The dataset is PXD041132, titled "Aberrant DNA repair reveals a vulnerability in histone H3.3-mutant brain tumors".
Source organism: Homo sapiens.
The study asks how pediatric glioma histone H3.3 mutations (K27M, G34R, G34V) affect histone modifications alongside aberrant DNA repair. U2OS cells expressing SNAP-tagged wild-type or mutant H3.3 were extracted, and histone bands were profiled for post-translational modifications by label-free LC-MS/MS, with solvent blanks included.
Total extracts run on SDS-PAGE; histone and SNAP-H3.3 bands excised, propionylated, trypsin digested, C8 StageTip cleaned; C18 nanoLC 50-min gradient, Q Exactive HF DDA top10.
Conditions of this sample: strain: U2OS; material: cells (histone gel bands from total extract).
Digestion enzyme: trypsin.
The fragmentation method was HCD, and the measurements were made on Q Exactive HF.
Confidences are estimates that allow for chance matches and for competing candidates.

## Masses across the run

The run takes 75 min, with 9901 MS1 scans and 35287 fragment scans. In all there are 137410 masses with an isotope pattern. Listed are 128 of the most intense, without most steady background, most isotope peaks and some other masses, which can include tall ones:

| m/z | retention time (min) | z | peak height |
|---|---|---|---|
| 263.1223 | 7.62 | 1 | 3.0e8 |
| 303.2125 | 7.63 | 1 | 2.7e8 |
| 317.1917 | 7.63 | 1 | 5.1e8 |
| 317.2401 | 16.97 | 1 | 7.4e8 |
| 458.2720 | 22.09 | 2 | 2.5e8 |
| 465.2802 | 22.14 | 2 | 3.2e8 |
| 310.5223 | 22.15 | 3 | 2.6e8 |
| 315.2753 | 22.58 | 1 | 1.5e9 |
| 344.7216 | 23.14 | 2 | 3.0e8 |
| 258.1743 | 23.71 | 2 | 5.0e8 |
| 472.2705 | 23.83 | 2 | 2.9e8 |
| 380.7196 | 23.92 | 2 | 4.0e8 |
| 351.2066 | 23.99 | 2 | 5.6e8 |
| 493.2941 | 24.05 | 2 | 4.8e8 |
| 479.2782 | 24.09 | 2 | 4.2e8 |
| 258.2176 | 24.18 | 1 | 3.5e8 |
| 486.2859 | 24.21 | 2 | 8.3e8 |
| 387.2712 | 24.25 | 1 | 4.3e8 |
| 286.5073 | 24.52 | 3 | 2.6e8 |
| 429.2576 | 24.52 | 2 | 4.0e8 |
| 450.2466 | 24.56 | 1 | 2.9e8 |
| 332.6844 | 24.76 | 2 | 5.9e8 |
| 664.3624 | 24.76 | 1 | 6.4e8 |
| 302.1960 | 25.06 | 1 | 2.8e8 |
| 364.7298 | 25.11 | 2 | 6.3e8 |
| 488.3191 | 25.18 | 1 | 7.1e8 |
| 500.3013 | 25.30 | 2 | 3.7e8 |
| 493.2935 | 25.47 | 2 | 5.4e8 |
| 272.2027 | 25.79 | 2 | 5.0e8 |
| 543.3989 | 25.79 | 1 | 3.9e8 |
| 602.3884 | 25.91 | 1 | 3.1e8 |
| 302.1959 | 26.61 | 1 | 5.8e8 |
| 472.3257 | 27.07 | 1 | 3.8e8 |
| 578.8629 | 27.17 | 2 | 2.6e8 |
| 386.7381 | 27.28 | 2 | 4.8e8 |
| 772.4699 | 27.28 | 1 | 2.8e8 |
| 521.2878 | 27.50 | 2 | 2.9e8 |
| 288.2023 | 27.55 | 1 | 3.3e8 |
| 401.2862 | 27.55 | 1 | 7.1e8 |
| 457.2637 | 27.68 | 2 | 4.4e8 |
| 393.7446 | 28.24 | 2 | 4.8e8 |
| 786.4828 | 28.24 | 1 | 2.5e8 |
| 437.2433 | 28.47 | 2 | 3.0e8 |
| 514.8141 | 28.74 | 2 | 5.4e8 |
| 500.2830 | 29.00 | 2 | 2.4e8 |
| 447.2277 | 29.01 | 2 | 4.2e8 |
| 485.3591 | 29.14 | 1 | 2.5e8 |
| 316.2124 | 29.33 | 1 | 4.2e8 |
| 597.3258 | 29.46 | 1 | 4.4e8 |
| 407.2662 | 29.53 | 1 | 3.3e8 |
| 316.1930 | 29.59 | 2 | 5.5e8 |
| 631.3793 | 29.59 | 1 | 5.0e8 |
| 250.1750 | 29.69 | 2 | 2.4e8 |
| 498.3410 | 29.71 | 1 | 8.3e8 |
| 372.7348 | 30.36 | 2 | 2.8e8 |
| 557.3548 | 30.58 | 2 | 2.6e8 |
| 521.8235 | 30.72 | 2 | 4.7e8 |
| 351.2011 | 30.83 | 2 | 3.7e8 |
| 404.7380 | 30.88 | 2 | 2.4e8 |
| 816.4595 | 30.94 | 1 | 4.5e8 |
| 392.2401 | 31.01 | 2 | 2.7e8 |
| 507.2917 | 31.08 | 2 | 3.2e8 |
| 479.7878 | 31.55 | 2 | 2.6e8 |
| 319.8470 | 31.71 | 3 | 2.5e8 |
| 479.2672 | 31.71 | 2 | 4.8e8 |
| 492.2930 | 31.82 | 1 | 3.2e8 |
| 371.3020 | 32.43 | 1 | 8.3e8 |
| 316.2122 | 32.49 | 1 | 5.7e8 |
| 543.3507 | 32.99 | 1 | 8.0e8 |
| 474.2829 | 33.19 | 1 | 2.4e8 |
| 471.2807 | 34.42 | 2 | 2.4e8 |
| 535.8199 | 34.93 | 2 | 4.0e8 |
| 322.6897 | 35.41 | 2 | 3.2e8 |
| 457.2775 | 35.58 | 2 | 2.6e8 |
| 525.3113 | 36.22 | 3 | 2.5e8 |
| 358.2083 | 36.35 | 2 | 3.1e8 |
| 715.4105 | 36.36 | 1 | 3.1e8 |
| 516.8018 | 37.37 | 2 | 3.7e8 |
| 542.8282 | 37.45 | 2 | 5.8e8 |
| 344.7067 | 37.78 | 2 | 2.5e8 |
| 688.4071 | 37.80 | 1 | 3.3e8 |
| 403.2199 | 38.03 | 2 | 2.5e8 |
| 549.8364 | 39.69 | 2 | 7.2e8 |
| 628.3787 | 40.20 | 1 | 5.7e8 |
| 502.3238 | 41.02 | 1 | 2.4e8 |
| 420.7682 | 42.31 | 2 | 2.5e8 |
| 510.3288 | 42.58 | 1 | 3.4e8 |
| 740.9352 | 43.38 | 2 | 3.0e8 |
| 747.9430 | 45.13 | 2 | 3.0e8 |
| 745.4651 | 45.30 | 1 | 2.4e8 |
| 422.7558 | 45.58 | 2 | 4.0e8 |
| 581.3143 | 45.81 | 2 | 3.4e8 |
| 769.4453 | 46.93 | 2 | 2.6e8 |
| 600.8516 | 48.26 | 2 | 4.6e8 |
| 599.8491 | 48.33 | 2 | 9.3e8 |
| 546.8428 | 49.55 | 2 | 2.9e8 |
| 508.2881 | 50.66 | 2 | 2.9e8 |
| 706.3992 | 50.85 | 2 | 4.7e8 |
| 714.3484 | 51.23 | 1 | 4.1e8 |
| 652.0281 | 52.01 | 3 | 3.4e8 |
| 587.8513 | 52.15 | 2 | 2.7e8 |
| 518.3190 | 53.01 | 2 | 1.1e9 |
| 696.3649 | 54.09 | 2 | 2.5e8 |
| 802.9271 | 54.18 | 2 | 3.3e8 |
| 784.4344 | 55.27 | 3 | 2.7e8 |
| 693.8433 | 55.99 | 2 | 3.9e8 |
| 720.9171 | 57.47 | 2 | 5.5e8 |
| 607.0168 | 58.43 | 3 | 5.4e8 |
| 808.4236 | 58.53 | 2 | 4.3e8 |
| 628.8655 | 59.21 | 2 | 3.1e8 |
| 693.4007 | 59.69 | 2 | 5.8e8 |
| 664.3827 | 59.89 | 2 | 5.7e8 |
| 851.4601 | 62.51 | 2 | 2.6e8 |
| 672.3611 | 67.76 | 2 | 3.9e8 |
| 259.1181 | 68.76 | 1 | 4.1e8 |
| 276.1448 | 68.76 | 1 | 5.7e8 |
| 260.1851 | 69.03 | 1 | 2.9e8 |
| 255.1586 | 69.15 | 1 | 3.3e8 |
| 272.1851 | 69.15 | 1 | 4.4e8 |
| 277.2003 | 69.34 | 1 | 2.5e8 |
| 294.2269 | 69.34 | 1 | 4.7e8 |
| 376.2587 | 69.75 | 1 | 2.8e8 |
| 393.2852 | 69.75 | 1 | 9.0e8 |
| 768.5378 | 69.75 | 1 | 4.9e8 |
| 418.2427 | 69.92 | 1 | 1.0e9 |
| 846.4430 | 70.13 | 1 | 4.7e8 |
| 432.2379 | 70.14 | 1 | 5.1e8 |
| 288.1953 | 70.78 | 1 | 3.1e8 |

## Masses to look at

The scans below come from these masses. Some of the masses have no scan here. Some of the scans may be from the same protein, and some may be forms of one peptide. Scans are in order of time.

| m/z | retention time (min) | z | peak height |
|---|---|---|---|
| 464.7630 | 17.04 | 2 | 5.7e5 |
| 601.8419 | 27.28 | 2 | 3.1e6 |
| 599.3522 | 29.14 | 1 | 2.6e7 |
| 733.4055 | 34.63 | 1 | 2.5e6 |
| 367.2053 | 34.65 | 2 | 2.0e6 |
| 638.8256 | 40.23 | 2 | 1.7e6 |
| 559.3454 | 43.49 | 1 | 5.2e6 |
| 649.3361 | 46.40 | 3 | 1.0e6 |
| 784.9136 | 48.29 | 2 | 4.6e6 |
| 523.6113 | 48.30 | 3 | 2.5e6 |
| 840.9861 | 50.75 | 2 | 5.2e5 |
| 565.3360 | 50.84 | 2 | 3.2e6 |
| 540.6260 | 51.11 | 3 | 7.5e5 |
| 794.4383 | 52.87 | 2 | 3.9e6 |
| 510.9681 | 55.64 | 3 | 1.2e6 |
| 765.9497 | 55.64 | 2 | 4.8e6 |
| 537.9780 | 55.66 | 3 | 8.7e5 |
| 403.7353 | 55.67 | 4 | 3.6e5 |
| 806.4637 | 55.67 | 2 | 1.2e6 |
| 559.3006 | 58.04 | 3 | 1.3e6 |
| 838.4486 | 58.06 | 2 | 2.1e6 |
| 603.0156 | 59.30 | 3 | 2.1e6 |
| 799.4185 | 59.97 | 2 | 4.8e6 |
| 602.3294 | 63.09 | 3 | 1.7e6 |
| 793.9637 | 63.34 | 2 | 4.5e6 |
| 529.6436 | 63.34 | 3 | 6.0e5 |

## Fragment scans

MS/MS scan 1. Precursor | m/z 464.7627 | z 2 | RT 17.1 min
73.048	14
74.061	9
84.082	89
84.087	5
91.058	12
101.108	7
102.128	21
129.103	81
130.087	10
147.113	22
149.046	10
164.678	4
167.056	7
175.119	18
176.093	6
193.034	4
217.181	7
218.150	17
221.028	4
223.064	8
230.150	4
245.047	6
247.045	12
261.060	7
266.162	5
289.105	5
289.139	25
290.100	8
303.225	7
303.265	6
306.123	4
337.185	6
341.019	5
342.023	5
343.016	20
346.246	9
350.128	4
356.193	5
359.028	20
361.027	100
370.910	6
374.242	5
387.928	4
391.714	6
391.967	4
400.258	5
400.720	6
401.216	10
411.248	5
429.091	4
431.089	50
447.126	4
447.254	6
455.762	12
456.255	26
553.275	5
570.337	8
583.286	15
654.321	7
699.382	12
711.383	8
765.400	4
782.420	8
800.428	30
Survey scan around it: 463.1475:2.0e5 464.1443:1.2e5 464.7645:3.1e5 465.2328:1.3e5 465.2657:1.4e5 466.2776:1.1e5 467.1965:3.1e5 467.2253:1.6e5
Peak identities: y1 +K at 147.113; y2 +A at 218.150; y3 +K at 346.246; y5 +SH at 570.337; y6 +E at 699.382; y7 +T at 800.428; y7++ at 400.720; b2 +KT at 230.150; b5 +ESH at 583.286; b6 +K at 711.383; b6++ at 356.193; b7 +A at 782.420; b7++ at 391.714; y1-H2O at 129.103; y1-NH3 at 130.087; b7-NH3 at 765.400; a1 at 101.108; precursor-H2O++ at 455.762; precursor-NH3++ at 456.255; imm(T) at 74.061; imm(K-NH3) at 84.082
Possible peptides: {"KTESHKAK": "very high, 99%"}

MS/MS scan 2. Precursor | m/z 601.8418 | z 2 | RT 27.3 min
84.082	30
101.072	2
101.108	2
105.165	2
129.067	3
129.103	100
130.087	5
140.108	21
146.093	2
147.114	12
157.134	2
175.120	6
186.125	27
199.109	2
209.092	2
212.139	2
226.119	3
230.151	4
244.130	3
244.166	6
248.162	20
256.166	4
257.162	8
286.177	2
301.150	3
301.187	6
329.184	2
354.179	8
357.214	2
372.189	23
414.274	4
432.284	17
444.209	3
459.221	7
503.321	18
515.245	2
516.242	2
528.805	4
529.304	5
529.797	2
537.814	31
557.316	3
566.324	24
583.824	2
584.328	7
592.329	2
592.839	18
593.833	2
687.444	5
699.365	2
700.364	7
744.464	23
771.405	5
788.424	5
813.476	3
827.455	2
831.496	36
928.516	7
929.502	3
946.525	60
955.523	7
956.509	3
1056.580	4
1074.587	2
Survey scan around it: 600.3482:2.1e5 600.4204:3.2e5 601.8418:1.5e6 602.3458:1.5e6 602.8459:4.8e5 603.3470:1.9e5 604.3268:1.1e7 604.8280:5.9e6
Peak identities: y1 +K at 147.114; y2 +T at 248.162; y4 +K[Propionyl]A at 503.321; y7 +ITN at 831.496; y8 +D at 946.525; y10 +AG at 1074.587; b3 +KAG at 257.162; b4 +D at 372.189; b7 +ITN at 700.364; b9 +K[Propionyl]A at 955.523; b10 +T at 1056.580; y1-H2O at 129.103; y1-NH3 at 130.087; y2-H2O at 230.151; y3-H2O at 301.187; y8-H2O at 928.516; y8-NH3 at 929.502; b4-H2O at 354.179; a1 at 101.108; precursor-H2O++ at 592.839; int ITN at 329.184; int K[Propionyl]AT at 357.214; int DITN at 444.209; imm(K-NH3) at 84.082
Possible peptides: {"KAGDITNK[Propionyl]ATK": "moderate, 75%", "KAGDITNAK[Propionyl]TK": "very low, 10%"}
The peaks leave doubt about the order of one residue pair.

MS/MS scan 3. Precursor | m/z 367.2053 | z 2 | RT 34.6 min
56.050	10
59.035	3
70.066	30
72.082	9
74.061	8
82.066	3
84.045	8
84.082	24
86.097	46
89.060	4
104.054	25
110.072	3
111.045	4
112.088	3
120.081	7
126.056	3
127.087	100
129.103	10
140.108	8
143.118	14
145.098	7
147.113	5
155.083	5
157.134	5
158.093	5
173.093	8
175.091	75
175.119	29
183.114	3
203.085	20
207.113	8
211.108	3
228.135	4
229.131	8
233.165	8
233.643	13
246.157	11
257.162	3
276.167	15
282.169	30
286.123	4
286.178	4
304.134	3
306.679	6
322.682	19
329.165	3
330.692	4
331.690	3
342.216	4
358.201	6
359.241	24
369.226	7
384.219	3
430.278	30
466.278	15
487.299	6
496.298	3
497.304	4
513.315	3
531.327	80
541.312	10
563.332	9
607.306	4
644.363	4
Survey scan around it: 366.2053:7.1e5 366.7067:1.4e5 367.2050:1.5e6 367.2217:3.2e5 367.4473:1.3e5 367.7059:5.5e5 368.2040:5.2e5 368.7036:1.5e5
Peak identities: y1 +R at 175.119; y2 +A at 246.157; y3 +L at 359.241; y4 +A at 430.278; y5 +T at 531.327; y6++ +M at 331.690; b2 +AM at 203.085; b3 +T at 304.134; y1-NH3 at 158.093; y2-NH3 at 229.131; y3-NH3 at 342.216; y5-H2O at 513.315; y5-H2O++ at 257.162; y6-H2O at 644.363; y6-H2O++ at 322.682; b3-H2O at 286.123; a2 at 175.091; precursor-H2O++ at 358.201; int TA-CO at 145.098; int TA-H2O at 155.083; int TA at 173.093; int TAL at 286.178; imm(T) at 74.061; imm(L/I) at 86.097; imm(M) at 104.054; imm(R-NH3) at 112.088
Possible peptides: {"AMTALAR": "very high, 99%"}

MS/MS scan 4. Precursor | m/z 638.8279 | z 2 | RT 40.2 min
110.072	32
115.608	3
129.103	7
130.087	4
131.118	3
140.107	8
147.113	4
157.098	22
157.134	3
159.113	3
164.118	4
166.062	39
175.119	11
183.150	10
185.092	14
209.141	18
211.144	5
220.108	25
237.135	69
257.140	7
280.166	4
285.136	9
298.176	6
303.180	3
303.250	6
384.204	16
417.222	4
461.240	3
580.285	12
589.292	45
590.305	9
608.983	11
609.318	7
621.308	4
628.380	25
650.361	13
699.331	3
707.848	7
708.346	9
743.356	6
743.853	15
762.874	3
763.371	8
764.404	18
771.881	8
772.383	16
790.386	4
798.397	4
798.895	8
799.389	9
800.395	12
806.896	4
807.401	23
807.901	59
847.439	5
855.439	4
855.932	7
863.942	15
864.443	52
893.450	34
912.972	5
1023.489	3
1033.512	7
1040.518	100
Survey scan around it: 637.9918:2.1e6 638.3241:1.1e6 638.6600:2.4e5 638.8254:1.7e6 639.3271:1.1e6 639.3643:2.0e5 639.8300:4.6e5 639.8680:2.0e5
Peak identities: y1 +R at 175.119; y2 +Q at 303.180; y3 +N at 417.222; y4 +Y at 580.285; y5 +K[Propionyl] at 764.404; y6 +E at 893.450; y7 +F at 1040.518; y8++ +H at 589.292; b2 +VH at 237.135; b3 +F at 384.204; y7-NH3 at 1023.489; a2 at 209.141; int FEK[Propionyl] at 461.240; imm(H) at 110.072
Possible peptides: {"VHFEK[Propionyl]YNQR": "high, 90%"}

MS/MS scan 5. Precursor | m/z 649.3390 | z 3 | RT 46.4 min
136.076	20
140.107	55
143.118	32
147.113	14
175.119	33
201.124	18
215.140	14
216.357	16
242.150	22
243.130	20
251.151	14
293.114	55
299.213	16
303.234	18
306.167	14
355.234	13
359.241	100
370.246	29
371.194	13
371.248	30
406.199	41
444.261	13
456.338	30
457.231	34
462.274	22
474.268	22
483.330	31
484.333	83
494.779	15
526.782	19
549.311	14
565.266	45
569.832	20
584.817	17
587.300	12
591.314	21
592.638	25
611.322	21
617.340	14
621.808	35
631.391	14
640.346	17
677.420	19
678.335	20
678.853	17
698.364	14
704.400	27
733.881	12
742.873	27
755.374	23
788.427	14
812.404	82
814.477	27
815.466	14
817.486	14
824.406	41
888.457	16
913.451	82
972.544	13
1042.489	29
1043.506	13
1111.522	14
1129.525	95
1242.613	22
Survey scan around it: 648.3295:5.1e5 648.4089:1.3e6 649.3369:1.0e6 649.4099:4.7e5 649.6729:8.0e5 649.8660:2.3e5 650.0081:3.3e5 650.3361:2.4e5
Peak identities: y1 +R at 175.119; y2 +K[Propionyl] at 359.241; y3 +D at 474.268; y4 +H at 611.322; y4++ at 306.167; y5 +S at 698.364; y6 +G at 755.374; y7 +G at 812.404; y8 +T at 913.451; y8++ at 457.231; y9 +E at 1042.489; y10 +S at 1129.525; y10++ at 565.266; y11 +I at 1242.613; y11++ at 621.808; y13++ +EL at 742.873; y14++ +Y at 824.406; y15++ +K at 888.457; y15+++ at 592.638; b3 +GLK at 299.213; b4 +Y at 462.274; b5 +E at 591.314; b6 +L at 704.400; b7 +I at 817.486; y10-H2O at 1111.522; b4-H2O at 444.261; a2 at 143.118; int IS at 201.124; int YE at 293.114; int YEL at 406.199; imm(Y) at 136.076
Possible peptides: {"GLKYELISETGGSHDK[Propionyl]R": "high, 90%"}

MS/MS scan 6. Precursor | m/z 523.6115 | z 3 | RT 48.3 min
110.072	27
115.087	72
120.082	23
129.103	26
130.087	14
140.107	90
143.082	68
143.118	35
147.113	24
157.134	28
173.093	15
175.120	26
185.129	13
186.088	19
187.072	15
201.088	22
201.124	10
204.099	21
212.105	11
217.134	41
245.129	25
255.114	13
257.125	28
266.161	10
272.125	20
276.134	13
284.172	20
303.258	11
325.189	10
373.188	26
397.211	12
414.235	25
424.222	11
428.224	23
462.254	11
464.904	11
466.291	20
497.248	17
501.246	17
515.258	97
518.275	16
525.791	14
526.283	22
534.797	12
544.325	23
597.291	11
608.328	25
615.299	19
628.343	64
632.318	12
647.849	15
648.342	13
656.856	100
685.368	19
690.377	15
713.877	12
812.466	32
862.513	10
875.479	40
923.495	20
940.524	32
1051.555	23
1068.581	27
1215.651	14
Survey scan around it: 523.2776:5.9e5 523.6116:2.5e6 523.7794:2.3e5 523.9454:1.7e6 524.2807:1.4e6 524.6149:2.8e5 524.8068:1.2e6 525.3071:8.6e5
Peak identities: y1 +K at 147.113; y2 +H at 284.172; y4 +GS at 428.224; y5 +S at 515.258; y6 +L at 628.343; y7 +K[Propionyl] at 812.466; y8 +Q at 940.524; y9 +Q at 1068.581; y9++ at 534.797; y10 +F at 1215.651; y10++ at 608.328; y11++ +P at 656.856; y12++ +N at 713.877; b2 +AA at 143.082; b3 +N at 257.125; b5 +PF at 501.246; y1-H2O at 129.103; y1-NH3 at 130.087; y2-H2O at 266.161; y5-H2O at 497.248; y8-NH3 at 923.495; y8-NH3++ at 462.254; y9-NH3 at 1051.555; y9-H2O++ at 525.791; y9-NH3++ at 526.283; y11-H2O++ at 647.849; y11-NH3++ at 648.342; a2 at 115.087; int AN at 186.088; int LS at 201.124; int NP at 212.105; int PF-CO at 217.134; int PF at 245.129; int FQ at 276.134; int PFQ at 373.188; int PFQQK[Propionyl] at 685.368; imm(H) at 110.072; imm(F) at 120.082
Possible peptides: {"AANPFQQK[Propionyl]LSGSHK": "high, 90%"}

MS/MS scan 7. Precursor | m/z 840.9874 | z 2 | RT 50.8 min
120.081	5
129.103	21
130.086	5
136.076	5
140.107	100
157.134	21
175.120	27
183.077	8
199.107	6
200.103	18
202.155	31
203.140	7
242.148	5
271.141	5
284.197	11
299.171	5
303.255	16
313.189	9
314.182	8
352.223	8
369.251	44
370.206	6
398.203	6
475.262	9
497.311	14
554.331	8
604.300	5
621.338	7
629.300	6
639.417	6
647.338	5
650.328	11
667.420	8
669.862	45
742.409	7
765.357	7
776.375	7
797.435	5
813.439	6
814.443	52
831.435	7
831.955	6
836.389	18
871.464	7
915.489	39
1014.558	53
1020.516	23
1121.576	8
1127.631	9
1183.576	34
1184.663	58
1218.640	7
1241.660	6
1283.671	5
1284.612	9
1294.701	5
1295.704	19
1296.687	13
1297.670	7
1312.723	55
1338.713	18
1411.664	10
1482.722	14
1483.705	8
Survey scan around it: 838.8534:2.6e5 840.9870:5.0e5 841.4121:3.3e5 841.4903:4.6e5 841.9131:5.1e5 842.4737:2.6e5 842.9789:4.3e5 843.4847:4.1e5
Peak identities: y1 +R at 175.120; y4 +AQT at 475.262; y5 +E at 604.300; y7 +PI at 814.443; y8 +T at 915.489; y9 +V at 1014.558; y10 +I at 1127.631; y11 +G at 1184.663; y12 +Q at 1312.723; b2 +K[Propionyl]K[Propionyl] at 369.251; b3 +Q at 497.311; b4 +G at 554.331; b5 +I at 667.420; y12-H2O at 1294.701; y12-NH3 at 1295.704; b2-NH3 at 352.223; a1 at 157.134; a5 at 639.417; int TP at 199.107; int AQ at 200.103; int QGI at 299.171; int K[Propionyl]Q at 313.189; int K[Propionyl]QG at 370.206
Possible peptides: {"K[Propionyl]K[Propionyl]QGIVTPIEAQTR": "high, 90%"}

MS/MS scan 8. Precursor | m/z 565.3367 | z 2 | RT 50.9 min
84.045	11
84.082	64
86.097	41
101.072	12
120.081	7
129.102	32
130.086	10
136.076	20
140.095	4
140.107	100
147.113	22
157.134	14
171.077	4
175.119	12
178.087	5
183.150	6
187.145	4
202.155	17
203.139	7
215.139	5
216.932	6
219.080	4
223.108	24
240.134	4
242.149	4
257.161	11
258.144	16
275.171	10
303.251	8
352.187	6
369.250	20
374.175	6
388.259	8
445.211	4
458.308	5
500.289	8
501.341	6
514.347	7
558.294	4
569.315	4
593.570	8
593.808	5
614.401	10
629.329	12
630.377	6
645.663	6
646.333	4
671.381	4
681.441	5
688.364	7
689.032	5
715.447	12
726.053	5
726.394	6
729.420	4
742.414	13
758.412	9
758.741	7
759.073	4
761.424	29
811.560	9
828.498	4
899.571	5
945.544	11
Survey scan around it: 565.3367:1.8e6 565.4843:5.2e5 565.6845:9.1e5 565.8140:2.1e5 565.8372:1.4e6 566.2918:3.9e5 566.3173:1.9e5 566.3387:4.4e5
Peak identities: y1 +K at 147.113; y2 +Q at 275.171; y3 +L at 388.259; y4 +L at 501.341; y5 +E at 630.377; y6 +M at 761.424; y7 +K[Propionyl] at 945.544; b2 +K[Propionyl]K[Propionyl] at 369.250; b3 +M at 500.289; b4 +E at 629.329; b5 +L at 742.414; y1-H2O at 129.102; y1-NH3 at 130.086; y2-H2O at 257.161; y2-NH3 at 258.144; a1 at 157.134; int MEL at 374.175; int K[Propionyl]ME at 445.211; int K[Propionyl]MEL at 558.294; imm(E-H2O) at 84.045; imm(K-NH3) at 84.082; imm(L/I) at 86.097; imm(Q) at 101.072
Possible peptides: {"K[Propionyl]K[Propionyl]MELLQK": "high, 85%"}

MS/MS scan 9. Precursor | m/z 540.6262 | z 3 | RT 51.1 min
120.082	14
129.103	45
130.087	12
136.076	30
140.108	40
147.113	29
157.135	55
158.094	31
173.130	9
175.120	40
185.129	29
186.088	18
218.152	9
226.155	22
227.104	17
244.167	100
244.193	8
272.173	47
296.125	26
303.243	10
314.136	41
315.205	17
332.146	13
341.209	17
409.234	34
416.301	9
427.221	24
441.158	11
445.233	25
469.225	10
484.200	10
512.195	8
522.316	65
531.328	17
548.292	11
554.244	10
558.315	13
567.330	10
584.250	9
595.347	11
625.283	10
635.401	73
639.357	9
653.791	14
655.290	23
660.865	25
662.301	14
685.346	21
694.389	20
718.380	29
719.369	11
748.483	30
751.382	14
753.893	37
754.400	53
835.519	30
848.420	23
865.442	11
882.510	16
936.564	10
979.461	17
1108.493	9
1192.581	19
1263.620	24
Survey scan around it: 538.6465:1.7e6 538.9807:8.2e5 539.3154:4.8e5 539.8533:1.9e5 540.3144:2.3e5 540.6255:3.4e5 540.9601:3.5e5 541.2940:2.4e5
Peak identities: y1 +K at 147.113; y2 +P at 244.167; y3 +A at 315.205; y7 at 882.510; y10++ +GHL at 595.347; y11++ +M at 660.865; y12++ +D at 718.380; y13++ +A at 753.893; b2 +IA at 185.129; b6 at 625.283; b10 at 1192.581; y1-H2O at 129.103; y1-NH3 at 130.087; y2-H2O at 226.155; y9-NH3++ at 558.315; a2 at 157.135; int DMGH at 441.158; imm(Y) at 136.076; y13++ isotope at 754.400
Possible peptides: {"IADMGHLKYYLAPK": "very high, 99%"}

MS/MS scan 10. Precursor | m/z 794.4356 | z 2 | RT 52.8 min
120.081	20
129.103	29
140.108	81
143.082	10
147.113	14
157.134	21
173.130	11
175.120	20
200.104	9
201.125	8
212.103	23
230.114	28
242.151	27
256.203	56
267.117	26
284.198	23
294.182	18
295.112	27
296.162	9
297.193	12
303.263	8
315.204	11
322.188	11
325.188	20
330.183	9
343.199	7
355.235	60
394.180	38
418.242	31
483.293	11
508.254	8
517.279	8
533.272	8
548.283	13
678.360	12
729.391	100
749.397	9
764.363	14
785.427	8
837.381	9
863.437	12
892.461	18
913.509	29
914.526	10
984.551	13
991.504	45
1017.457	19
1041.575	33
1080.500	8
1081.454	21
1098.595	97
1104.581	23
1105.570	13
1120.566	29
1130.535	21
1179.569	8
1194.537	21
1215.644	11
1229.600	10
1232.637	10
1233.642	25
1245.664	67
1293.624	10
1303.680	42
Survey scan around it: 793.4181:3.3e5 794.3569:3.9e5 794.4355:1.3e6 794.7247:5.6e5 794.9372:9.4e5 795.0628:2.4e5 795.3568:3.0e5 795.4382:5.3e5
Peak identities: y1 +R at 175.120; y2 +F at 322.188; y4 +GE at 508.254; y6 +GL at 678.360; y7 +A at 749.397; y8 +N at 863.437; y9 +Q at 991.504; y10 +I at 1104.581; y11 +Q at 1232.637; y12 +A at 1303.680; b2 +K[Propionyl]V at 284.198; b3 +A at 355.235; b4 +Q at 483.293; a1 at 157.134; a2 at 256.203; precursor-NH3++ at 785.427; int AGL at 242.151; imm(F) at 120.081; y11 isotope at 1233.642
Possible peptides: {"K[Propionyl]VAQIQNAGLGEFR isolated at M+1": "moderate, 75%"}

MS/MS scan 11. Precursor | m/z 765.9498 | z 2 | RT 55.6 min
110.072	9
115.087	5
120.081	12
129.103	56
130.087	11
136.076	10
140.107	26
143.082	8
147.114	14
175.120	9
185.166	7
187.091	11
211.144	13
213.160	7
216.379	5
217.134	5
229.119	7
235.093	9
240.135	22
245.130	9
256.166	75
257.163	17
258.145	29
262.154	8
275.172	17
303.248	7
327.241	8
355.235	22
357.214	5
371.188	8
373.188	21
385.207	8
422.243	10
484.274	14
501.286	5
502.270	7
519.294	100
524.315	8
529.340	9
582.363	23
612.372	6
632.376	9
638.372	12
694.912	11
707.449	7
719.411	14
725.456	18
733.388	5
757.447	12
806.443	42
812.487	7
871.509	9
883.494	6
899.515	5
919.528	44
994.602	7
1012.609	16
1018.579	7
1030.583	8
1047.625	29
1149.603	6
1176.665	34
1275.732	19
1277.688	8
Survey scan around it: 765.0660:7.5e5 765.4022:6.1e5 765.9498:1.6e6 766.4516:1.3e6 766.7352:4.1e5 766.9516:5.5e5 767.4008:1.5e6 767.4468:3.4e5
Peak identities: y1 +K at 147.114; y2 +Q at 275.172; y3 +F at 422.243; y4 +P at 519.294; y5 +L at 632.376; y6 +S at 719.411; y7 +S at 806.443; y8 +L at 919.528; y9 +K at 1047.625; y9++ at 524.315; y10 +E at 1176.665; y11 +V at 1275.732; y11++ at 638.372; y12++ +I at 694.912; b2 +AA at 143.082; b3 +I at 256.166; b4 +V at 355.235; b5 +E at 484.274; b6 +K at 612.372; b7 +L at 725.456; b8 +S at 812.487; b9 +S at 899.515; b10 +L at 1012.609; y1-H2O at 129.103; y1-NH3 at 130.087; y2-H2O at 257.163; y2-NH3 at 258.145; y4-H2O at 501.286; y4-NH3 at 502.270; y9-NH3 at 1030.583; b7-H2O at 707.449; b10-H2O at 994.602; a2 at 115.087; a4 at 327.241; precursor-NH3++ at 757.447; int IV-CO at 185.166; int LP at 211.144; int IV at 213.160; int PF-CO at 217.134; int VE at 229.119; int PF at 245.130; int VEK at 357.214; int PFQ at 373.188; int SSLP at 385.207; imm(F) at 120.081
Possible peptides: {"AAIVEKLSSLPFQK": "very high, 99%"}

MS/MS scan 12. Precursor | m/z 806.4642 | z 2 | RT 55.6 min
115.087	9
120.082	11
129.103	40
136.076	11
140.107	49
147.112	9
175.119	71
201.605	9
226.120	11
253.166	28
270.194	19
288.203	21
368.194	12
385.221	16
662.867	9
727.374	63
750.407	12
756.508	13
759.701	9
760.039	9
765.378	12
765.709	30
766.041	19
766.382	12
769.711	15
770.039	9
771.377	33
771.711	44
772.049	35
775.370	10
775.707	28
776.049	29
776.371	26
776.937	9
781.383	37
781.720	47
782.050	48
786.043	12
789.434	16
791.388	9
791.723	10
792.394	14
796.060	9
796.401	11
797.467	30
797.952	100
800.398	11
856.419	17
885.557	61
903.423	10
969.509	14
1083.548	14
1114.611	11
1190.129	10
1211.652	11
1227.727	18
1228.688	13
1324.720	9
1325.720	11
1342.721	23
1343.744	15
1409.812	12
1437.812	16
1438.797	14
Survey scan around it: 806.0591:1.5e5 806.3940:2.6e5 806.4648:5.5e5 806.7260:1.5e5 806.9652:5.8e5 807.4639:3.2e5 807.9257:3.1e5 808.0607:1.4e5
Peak identities: y1 +R at 175.119; y2 +L at 288.203; y6 at 756.508; y7 +E at 885.557; y9 +ND at 1114.611; y10 +L at 1227.727; y11 +D at 1342.721; b2 +IR at 270.194; b3 +D at 385.221; b6 +LND at 727.374; b7 +E at 856.419; b8 +I at 969.509; b9 +N at 1083.548; b10 +K at 1211.652; b11 +L at 1324.720; b11++ at 662.867; b12 +L at 1437.812; y11-NH3 at 1325.720; b2-NH3 at 253.166; b3-NH3 at 368.194; a12 at 1409.812; precursor-H2O++ at 797.467; precursor-NH3++ at 797.952
Possible peptides: {"IRDLNDEINKLLR": "very high, 99%"}

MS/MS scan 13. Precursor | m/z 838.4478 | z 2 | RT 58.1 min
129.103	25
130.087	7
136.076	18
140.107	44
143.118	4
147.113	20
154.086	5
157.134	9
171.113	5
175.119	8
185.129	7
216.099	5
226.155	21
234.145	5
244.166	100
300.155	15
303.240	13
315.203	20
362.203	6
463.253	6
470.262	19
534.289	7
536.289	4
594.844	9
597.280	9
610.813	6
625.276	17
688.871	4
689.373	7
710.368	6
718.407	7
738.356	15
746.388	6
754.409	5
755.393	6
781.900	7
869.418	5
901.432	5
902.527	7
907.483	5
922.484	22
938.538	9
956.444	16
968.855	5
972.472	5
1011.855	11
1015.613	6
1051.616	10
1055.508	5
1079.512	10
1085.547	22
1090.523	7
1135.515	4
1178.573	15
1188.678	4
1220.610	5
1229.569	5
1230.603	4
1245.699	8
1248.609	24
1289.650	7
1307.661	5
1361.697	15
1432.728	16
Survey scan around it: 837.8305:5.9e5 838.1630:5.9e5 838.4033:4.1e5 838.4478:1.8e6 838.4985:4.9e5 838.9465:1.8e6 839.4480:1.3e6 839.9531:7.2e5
Compared with scan 9, the neutral mass is about 56.02 Da heavier. Shared peaks include scan 9's b2, b6, y1, y2 and y3. Shifted by that mass, divided by the ion's charge: scan 9's b10 to 1248.609, y7 to 938.538, y11++ to 688.871, y12++ to 746.388, y13++ to 781.900.
Peak identities: y1 +K at 147.113; y2 +P at 244.166; y3 +A at 315.203; y6 +YYL at 754.409; y7 +K[Propionyl] at 938.538; y8 +L at 1051.616; y9 +H at 1188.678; y9++ at 594.844; y10 +G at 1245.699; y11++ +M at 688.871; y12++ +D at 746.388; y13++ +A at 781.900; b2 +IA at 185.129; b3 +D at 300.155; b6 +MGH at 625.276; b7 +L at 738.356; b8 +K[Propionyl] at 922.484; b9 +Y at 1085.547; b10 +Y at 1248.609; b11 +L at 1361.697; b12 +A at 1432.728; y1-H2O at 129.103; y1-NH3 at 130.087; y2-H2O at 226.155; b10-H2O at 1230.603; a2 at 157.134; a6 at 597.280; a7 at 710.368; a10 at 1220.610; imm(Y) at 136.076; y11++ isotope at 689.373
Possible peptides: {"IADMGHLK[Propionyl]YYLAPK": "high, 90%"}

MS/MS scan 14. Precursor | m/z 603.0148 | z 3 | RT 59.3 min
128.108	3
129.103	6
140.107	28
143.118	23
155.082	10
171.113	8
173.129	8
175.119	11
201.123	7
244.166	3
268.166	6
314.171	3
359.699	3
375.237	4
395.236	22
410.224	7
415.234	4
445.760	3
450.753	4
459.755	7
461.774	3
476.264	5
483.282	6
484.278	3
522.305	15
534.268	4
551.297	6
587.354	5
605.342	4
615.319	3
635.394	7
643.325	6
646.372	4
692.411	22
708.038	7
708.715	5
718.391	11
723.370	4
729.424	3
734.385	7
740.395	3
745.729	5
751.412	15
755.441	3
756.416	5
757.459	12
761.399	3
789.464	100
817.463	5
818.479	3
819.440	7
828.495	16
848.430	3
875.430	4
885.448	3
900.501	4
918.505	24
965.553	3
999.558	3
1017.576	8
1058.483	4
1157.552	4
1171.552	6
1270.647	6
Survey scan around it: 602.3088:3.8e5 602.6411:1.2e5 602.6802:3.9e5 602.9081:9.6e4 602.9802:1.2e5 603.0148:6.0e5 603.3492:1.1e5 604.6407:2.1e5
Peak identities: y1 +R at 175.119; y3 +IS at 375.237; y4 +F at 522.305; y5 +I at 635.394; y6 +G at 692.411; y7 +P at 789.464; y7++ at 395.236; b2 +VT at 201.123; b6 at 605.342; b7 +E at 734.385; b8 +K[Propionyl] at 918.505; b8++ at 459.755; b9 +V at 1017.576; b8-H2O at 900.501; b8-H2O++ at 450.753; b9-H2O at 999.558; a2 at 173.129; int GL-CO at 143.118; int PG at 155.082; int GL at 171.113; int PGI at 268.166; int EK[Propionyl] at 314.171; int PGIF at 415.234; int GLEK[Propionyl] at 484.278; int PHGLE at 534.268; int PHGLEK[Propionyl] at 718.391
Possible peptides: {"VTPHGLEK[Propionyl]VPGIFISR isolated at M+1": "high, 90%"}

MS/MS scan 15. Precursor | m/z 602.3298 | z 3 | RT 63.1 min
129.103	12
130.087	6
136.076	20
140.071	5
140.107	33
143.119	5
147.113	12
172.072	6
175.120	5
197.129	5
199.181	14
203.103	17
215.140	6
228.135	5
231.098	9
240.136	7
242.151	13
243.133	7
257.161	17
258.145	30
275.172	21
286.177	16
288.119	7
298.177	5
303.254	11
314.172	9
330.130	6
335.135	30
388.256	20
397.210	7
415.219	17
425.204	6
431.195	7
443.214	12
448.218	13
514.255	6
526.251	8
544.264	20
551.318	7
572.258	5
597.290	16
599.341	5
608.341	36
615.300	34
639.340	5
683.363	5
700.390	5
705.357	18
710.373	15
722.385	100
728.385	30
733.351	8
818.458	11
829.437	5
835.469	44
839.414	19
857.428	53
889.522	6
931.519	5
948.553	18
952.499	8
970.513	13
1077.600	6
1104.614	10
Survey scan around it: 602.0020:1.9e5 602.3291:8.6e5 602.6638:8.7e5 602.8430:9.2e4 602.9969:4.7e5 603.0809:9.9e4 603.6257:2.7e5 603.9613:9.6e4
Peak identities: y1 +K at 147.113; y2 +Q at 275.172; y3 +I at 388.256; y4 +Y at 551.318; y5 +G at 608.341; y6 +N at 722.385; y7 +I at 835.469; y8 +L at 948.553; y9 +E at 1077.600; b2 +TK[Propionyl] at 286.177; b3 +E at 415.219; b4 +E at 544.264; b5 +A at 615.300; b6 +L at 728.385; b7 +E at 857.428; b8 +L at 970.513; y1-H2O at 129.103; y1-NH3 at 130.087; y2-H2O at 257.161; y2-NH3 at 258.145; y6-NH3 at 705.357; y8-NH3 at 931.519; b3-H2O at 397.210; b4-H2O at 526.251; b5-H2O at 597.290; b6-H2O at 710.373; b7-H2O at 839.414; b8-H2O at 952.499; a6 at 700.390; a7 at 829.437; int NG at 172.072; int LE-CO at 215.140; int IN at 228.135; int IQ at 242.151; int LE at 243.133; int K[Propionyl]E at 314.172; int EEA at 330.130; int NGY at 335.135; int K[Propionyl]EE-H2O at 425.204; int K[Propionyl]EE at 443.214; int INGY at 448.218; int K[Propionyl]EEA at 514.255; imm(Y) at 136.076
Possible peptides: {"TK[Propionyl]EEALELINGYIQK": "moderate, 75%"}

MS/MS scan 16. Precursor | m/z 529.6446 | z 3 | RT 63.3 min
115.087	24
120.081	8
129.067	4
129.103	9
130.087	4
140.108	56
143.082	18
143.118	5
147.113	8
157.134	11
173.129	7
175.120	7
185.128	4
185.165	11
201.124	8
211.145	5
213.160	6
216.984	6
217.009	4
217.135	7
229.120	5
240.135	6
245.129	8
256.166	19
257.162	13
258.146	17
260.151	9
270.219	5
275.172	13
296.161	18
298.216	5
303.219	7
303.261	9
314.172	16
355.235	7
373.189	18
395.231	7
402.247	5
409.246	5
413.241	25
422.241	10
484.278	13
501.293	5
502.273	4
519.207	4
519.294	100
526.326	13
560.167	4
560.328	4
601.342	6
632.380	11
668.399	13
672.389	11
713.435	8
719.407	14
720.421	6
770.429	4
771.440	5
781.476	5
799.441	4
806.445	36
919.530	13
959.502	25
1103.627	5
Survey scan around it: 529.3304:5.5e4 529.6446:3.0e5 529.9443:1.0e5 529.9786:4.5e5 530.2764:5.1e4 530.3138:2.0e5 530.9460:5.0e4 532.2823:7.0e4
Against scan 11, this peptide measures about 56.03 Da heavier. The peaks in common include scan 11's y1, y2, y3, y4, y5, y6, y7 and y8. Shifted by that mass: that scan's b6 to 668.399.
Peak identities: y1 +K at 147.113; y2 +Q at 275.172; y3 +F at 422.241; y4 +P at 519.294; y4++ at 260.151; y5 +L at 632.380; y6 +S at 719.407; y7 +S at 806.445; y8 +L at 919.530; b2 +AA at 143.082; b3 +I at 256.166; b4 +V at 355.235; b5 +E at 484.278; b6 +K[Propionyl] at 668.399; y1-H2O at 129.103; y1-NH3 at 130.087; y2-H2O at 257.162; y2-NH3 at 258.146; y4-NH3 at 502.273; a2 at 115.087; int AI-CO at 157.134; int LS-CO at 173.129; int AI at 185.128; int IV-CO at 185.165; int LS at 201.124; int LP at 211.145; int IV at 213.160; int PF-CO at 217.135; int VE at 229.120; int PF at 245.129; int EK[Propionyl]-H2O at 296.161; int EK[Propionyl] at 314.172; int PFQ at 373.189; int VEK[Propionyl]-H2O at 395.231; int VEK[Propionyl] at 413.241; int IVEK[Propionyl] at 526.326; imm(F) at 120.081
Possible peptides: {"AAIVEK[Propionyl]LSSLPFQK": "high, 90%"}

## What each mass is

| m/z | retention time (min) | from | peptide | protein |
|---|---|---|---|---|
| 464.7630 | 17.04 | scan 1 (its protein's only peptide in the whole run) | KTESHKAK | H2AC20 (rests on one peptide) |
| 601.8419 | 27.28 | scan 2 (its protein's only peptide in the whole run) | KAGDITNK[Propionyl]ATK (uncertain) | IBSP, if the peptide is right (rests on one peptide) |
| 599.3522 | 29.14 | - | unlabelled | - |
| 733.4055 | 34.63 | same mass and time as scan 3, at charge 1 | AMTALAR | ISY1 |
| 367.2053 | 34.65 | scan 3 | AMTALAR | ISY1 |
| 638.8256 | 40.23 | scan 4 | VHFEK[Propionyl]YNQR | PUS1 |
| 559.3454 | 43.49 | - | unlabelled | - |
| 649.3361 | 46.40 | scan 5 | GLKYELISETGGSHDK[Propionyl]R | ILF3 (or a close relative) |
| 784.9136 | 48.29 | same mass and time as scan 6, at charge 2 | AANPFQQK[Propionyl]LSGSHK | TTYH3 |
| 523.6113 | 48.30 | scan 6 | AANPFQQK[Propionyl]LSGSHK | TTYH3 |
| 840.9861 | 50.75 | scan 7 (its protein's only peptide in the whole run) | K[Propionyl]K[Propionyl]QGIVTPIEAQTR | RBM10 (rests on one peptide) |
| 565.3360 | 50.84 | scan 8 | K[Propionyl]K[Propionyl]MELLQK | ISY1 |
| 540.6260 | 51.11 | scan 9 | IADMGHLKYYLAPK | PCNA |
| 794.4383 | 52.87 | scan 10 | K[Propionyl]VAQIQNAGLGEFR isolated at M+1 (uncertain) | ISY1, if the peptide is right |
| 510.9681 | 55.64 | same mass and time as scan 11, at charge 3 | AAIVEKLSSLPFQK | NUTF2 |
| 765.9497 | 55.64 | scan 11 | AAIVEKLSSLPFQK | NUTF2 |
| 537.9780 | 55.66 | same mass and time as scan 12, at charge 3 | IRDLNDEINKLLR | ISY1 |
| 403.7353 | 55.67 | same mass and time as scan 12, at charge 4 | IRDLNDEINKLLR | ISY1 |
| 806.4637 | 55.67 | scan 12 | IRDLNDEINKLLR | ISY1 |
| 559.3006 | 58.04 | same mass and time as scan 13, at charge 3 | IADMGHLK[Propionyl]YYLAPK | PCNA |
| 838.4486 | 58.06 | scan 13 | IADMGHLK[Propionyl]YYLAPK | PCNA |
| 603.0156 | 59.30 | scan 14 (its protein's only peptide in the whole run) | VTPHGLEK[Propionyl]VPGIFISR isolated at M+1 | PARD6G (or a close relative) (rests on one peptide) |
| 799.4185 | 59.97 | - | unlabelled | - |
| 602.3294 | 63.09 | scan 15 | TK[Propionyl]EEALELINGYIQK (uncertain) | PIN1, if the peptide is right |
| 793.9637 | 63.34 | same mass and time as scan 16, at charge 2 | AAIVEK[Propionyl]LSSLPFQK | NUTF2 |
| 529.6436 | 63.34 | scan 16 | AAIVEK[Propionyl]LSSLPFQK | NUTF2 |

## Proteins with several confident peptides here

- Scans 3, 8 and 12: 3 peptides of Pre-mRNA-splicing factor ISY1 homolog (ISY1, Q9ULR0). These scans cover residues 8-14, 70-82 and 259-266 of its 285 residues. Scan 10 may belong here too.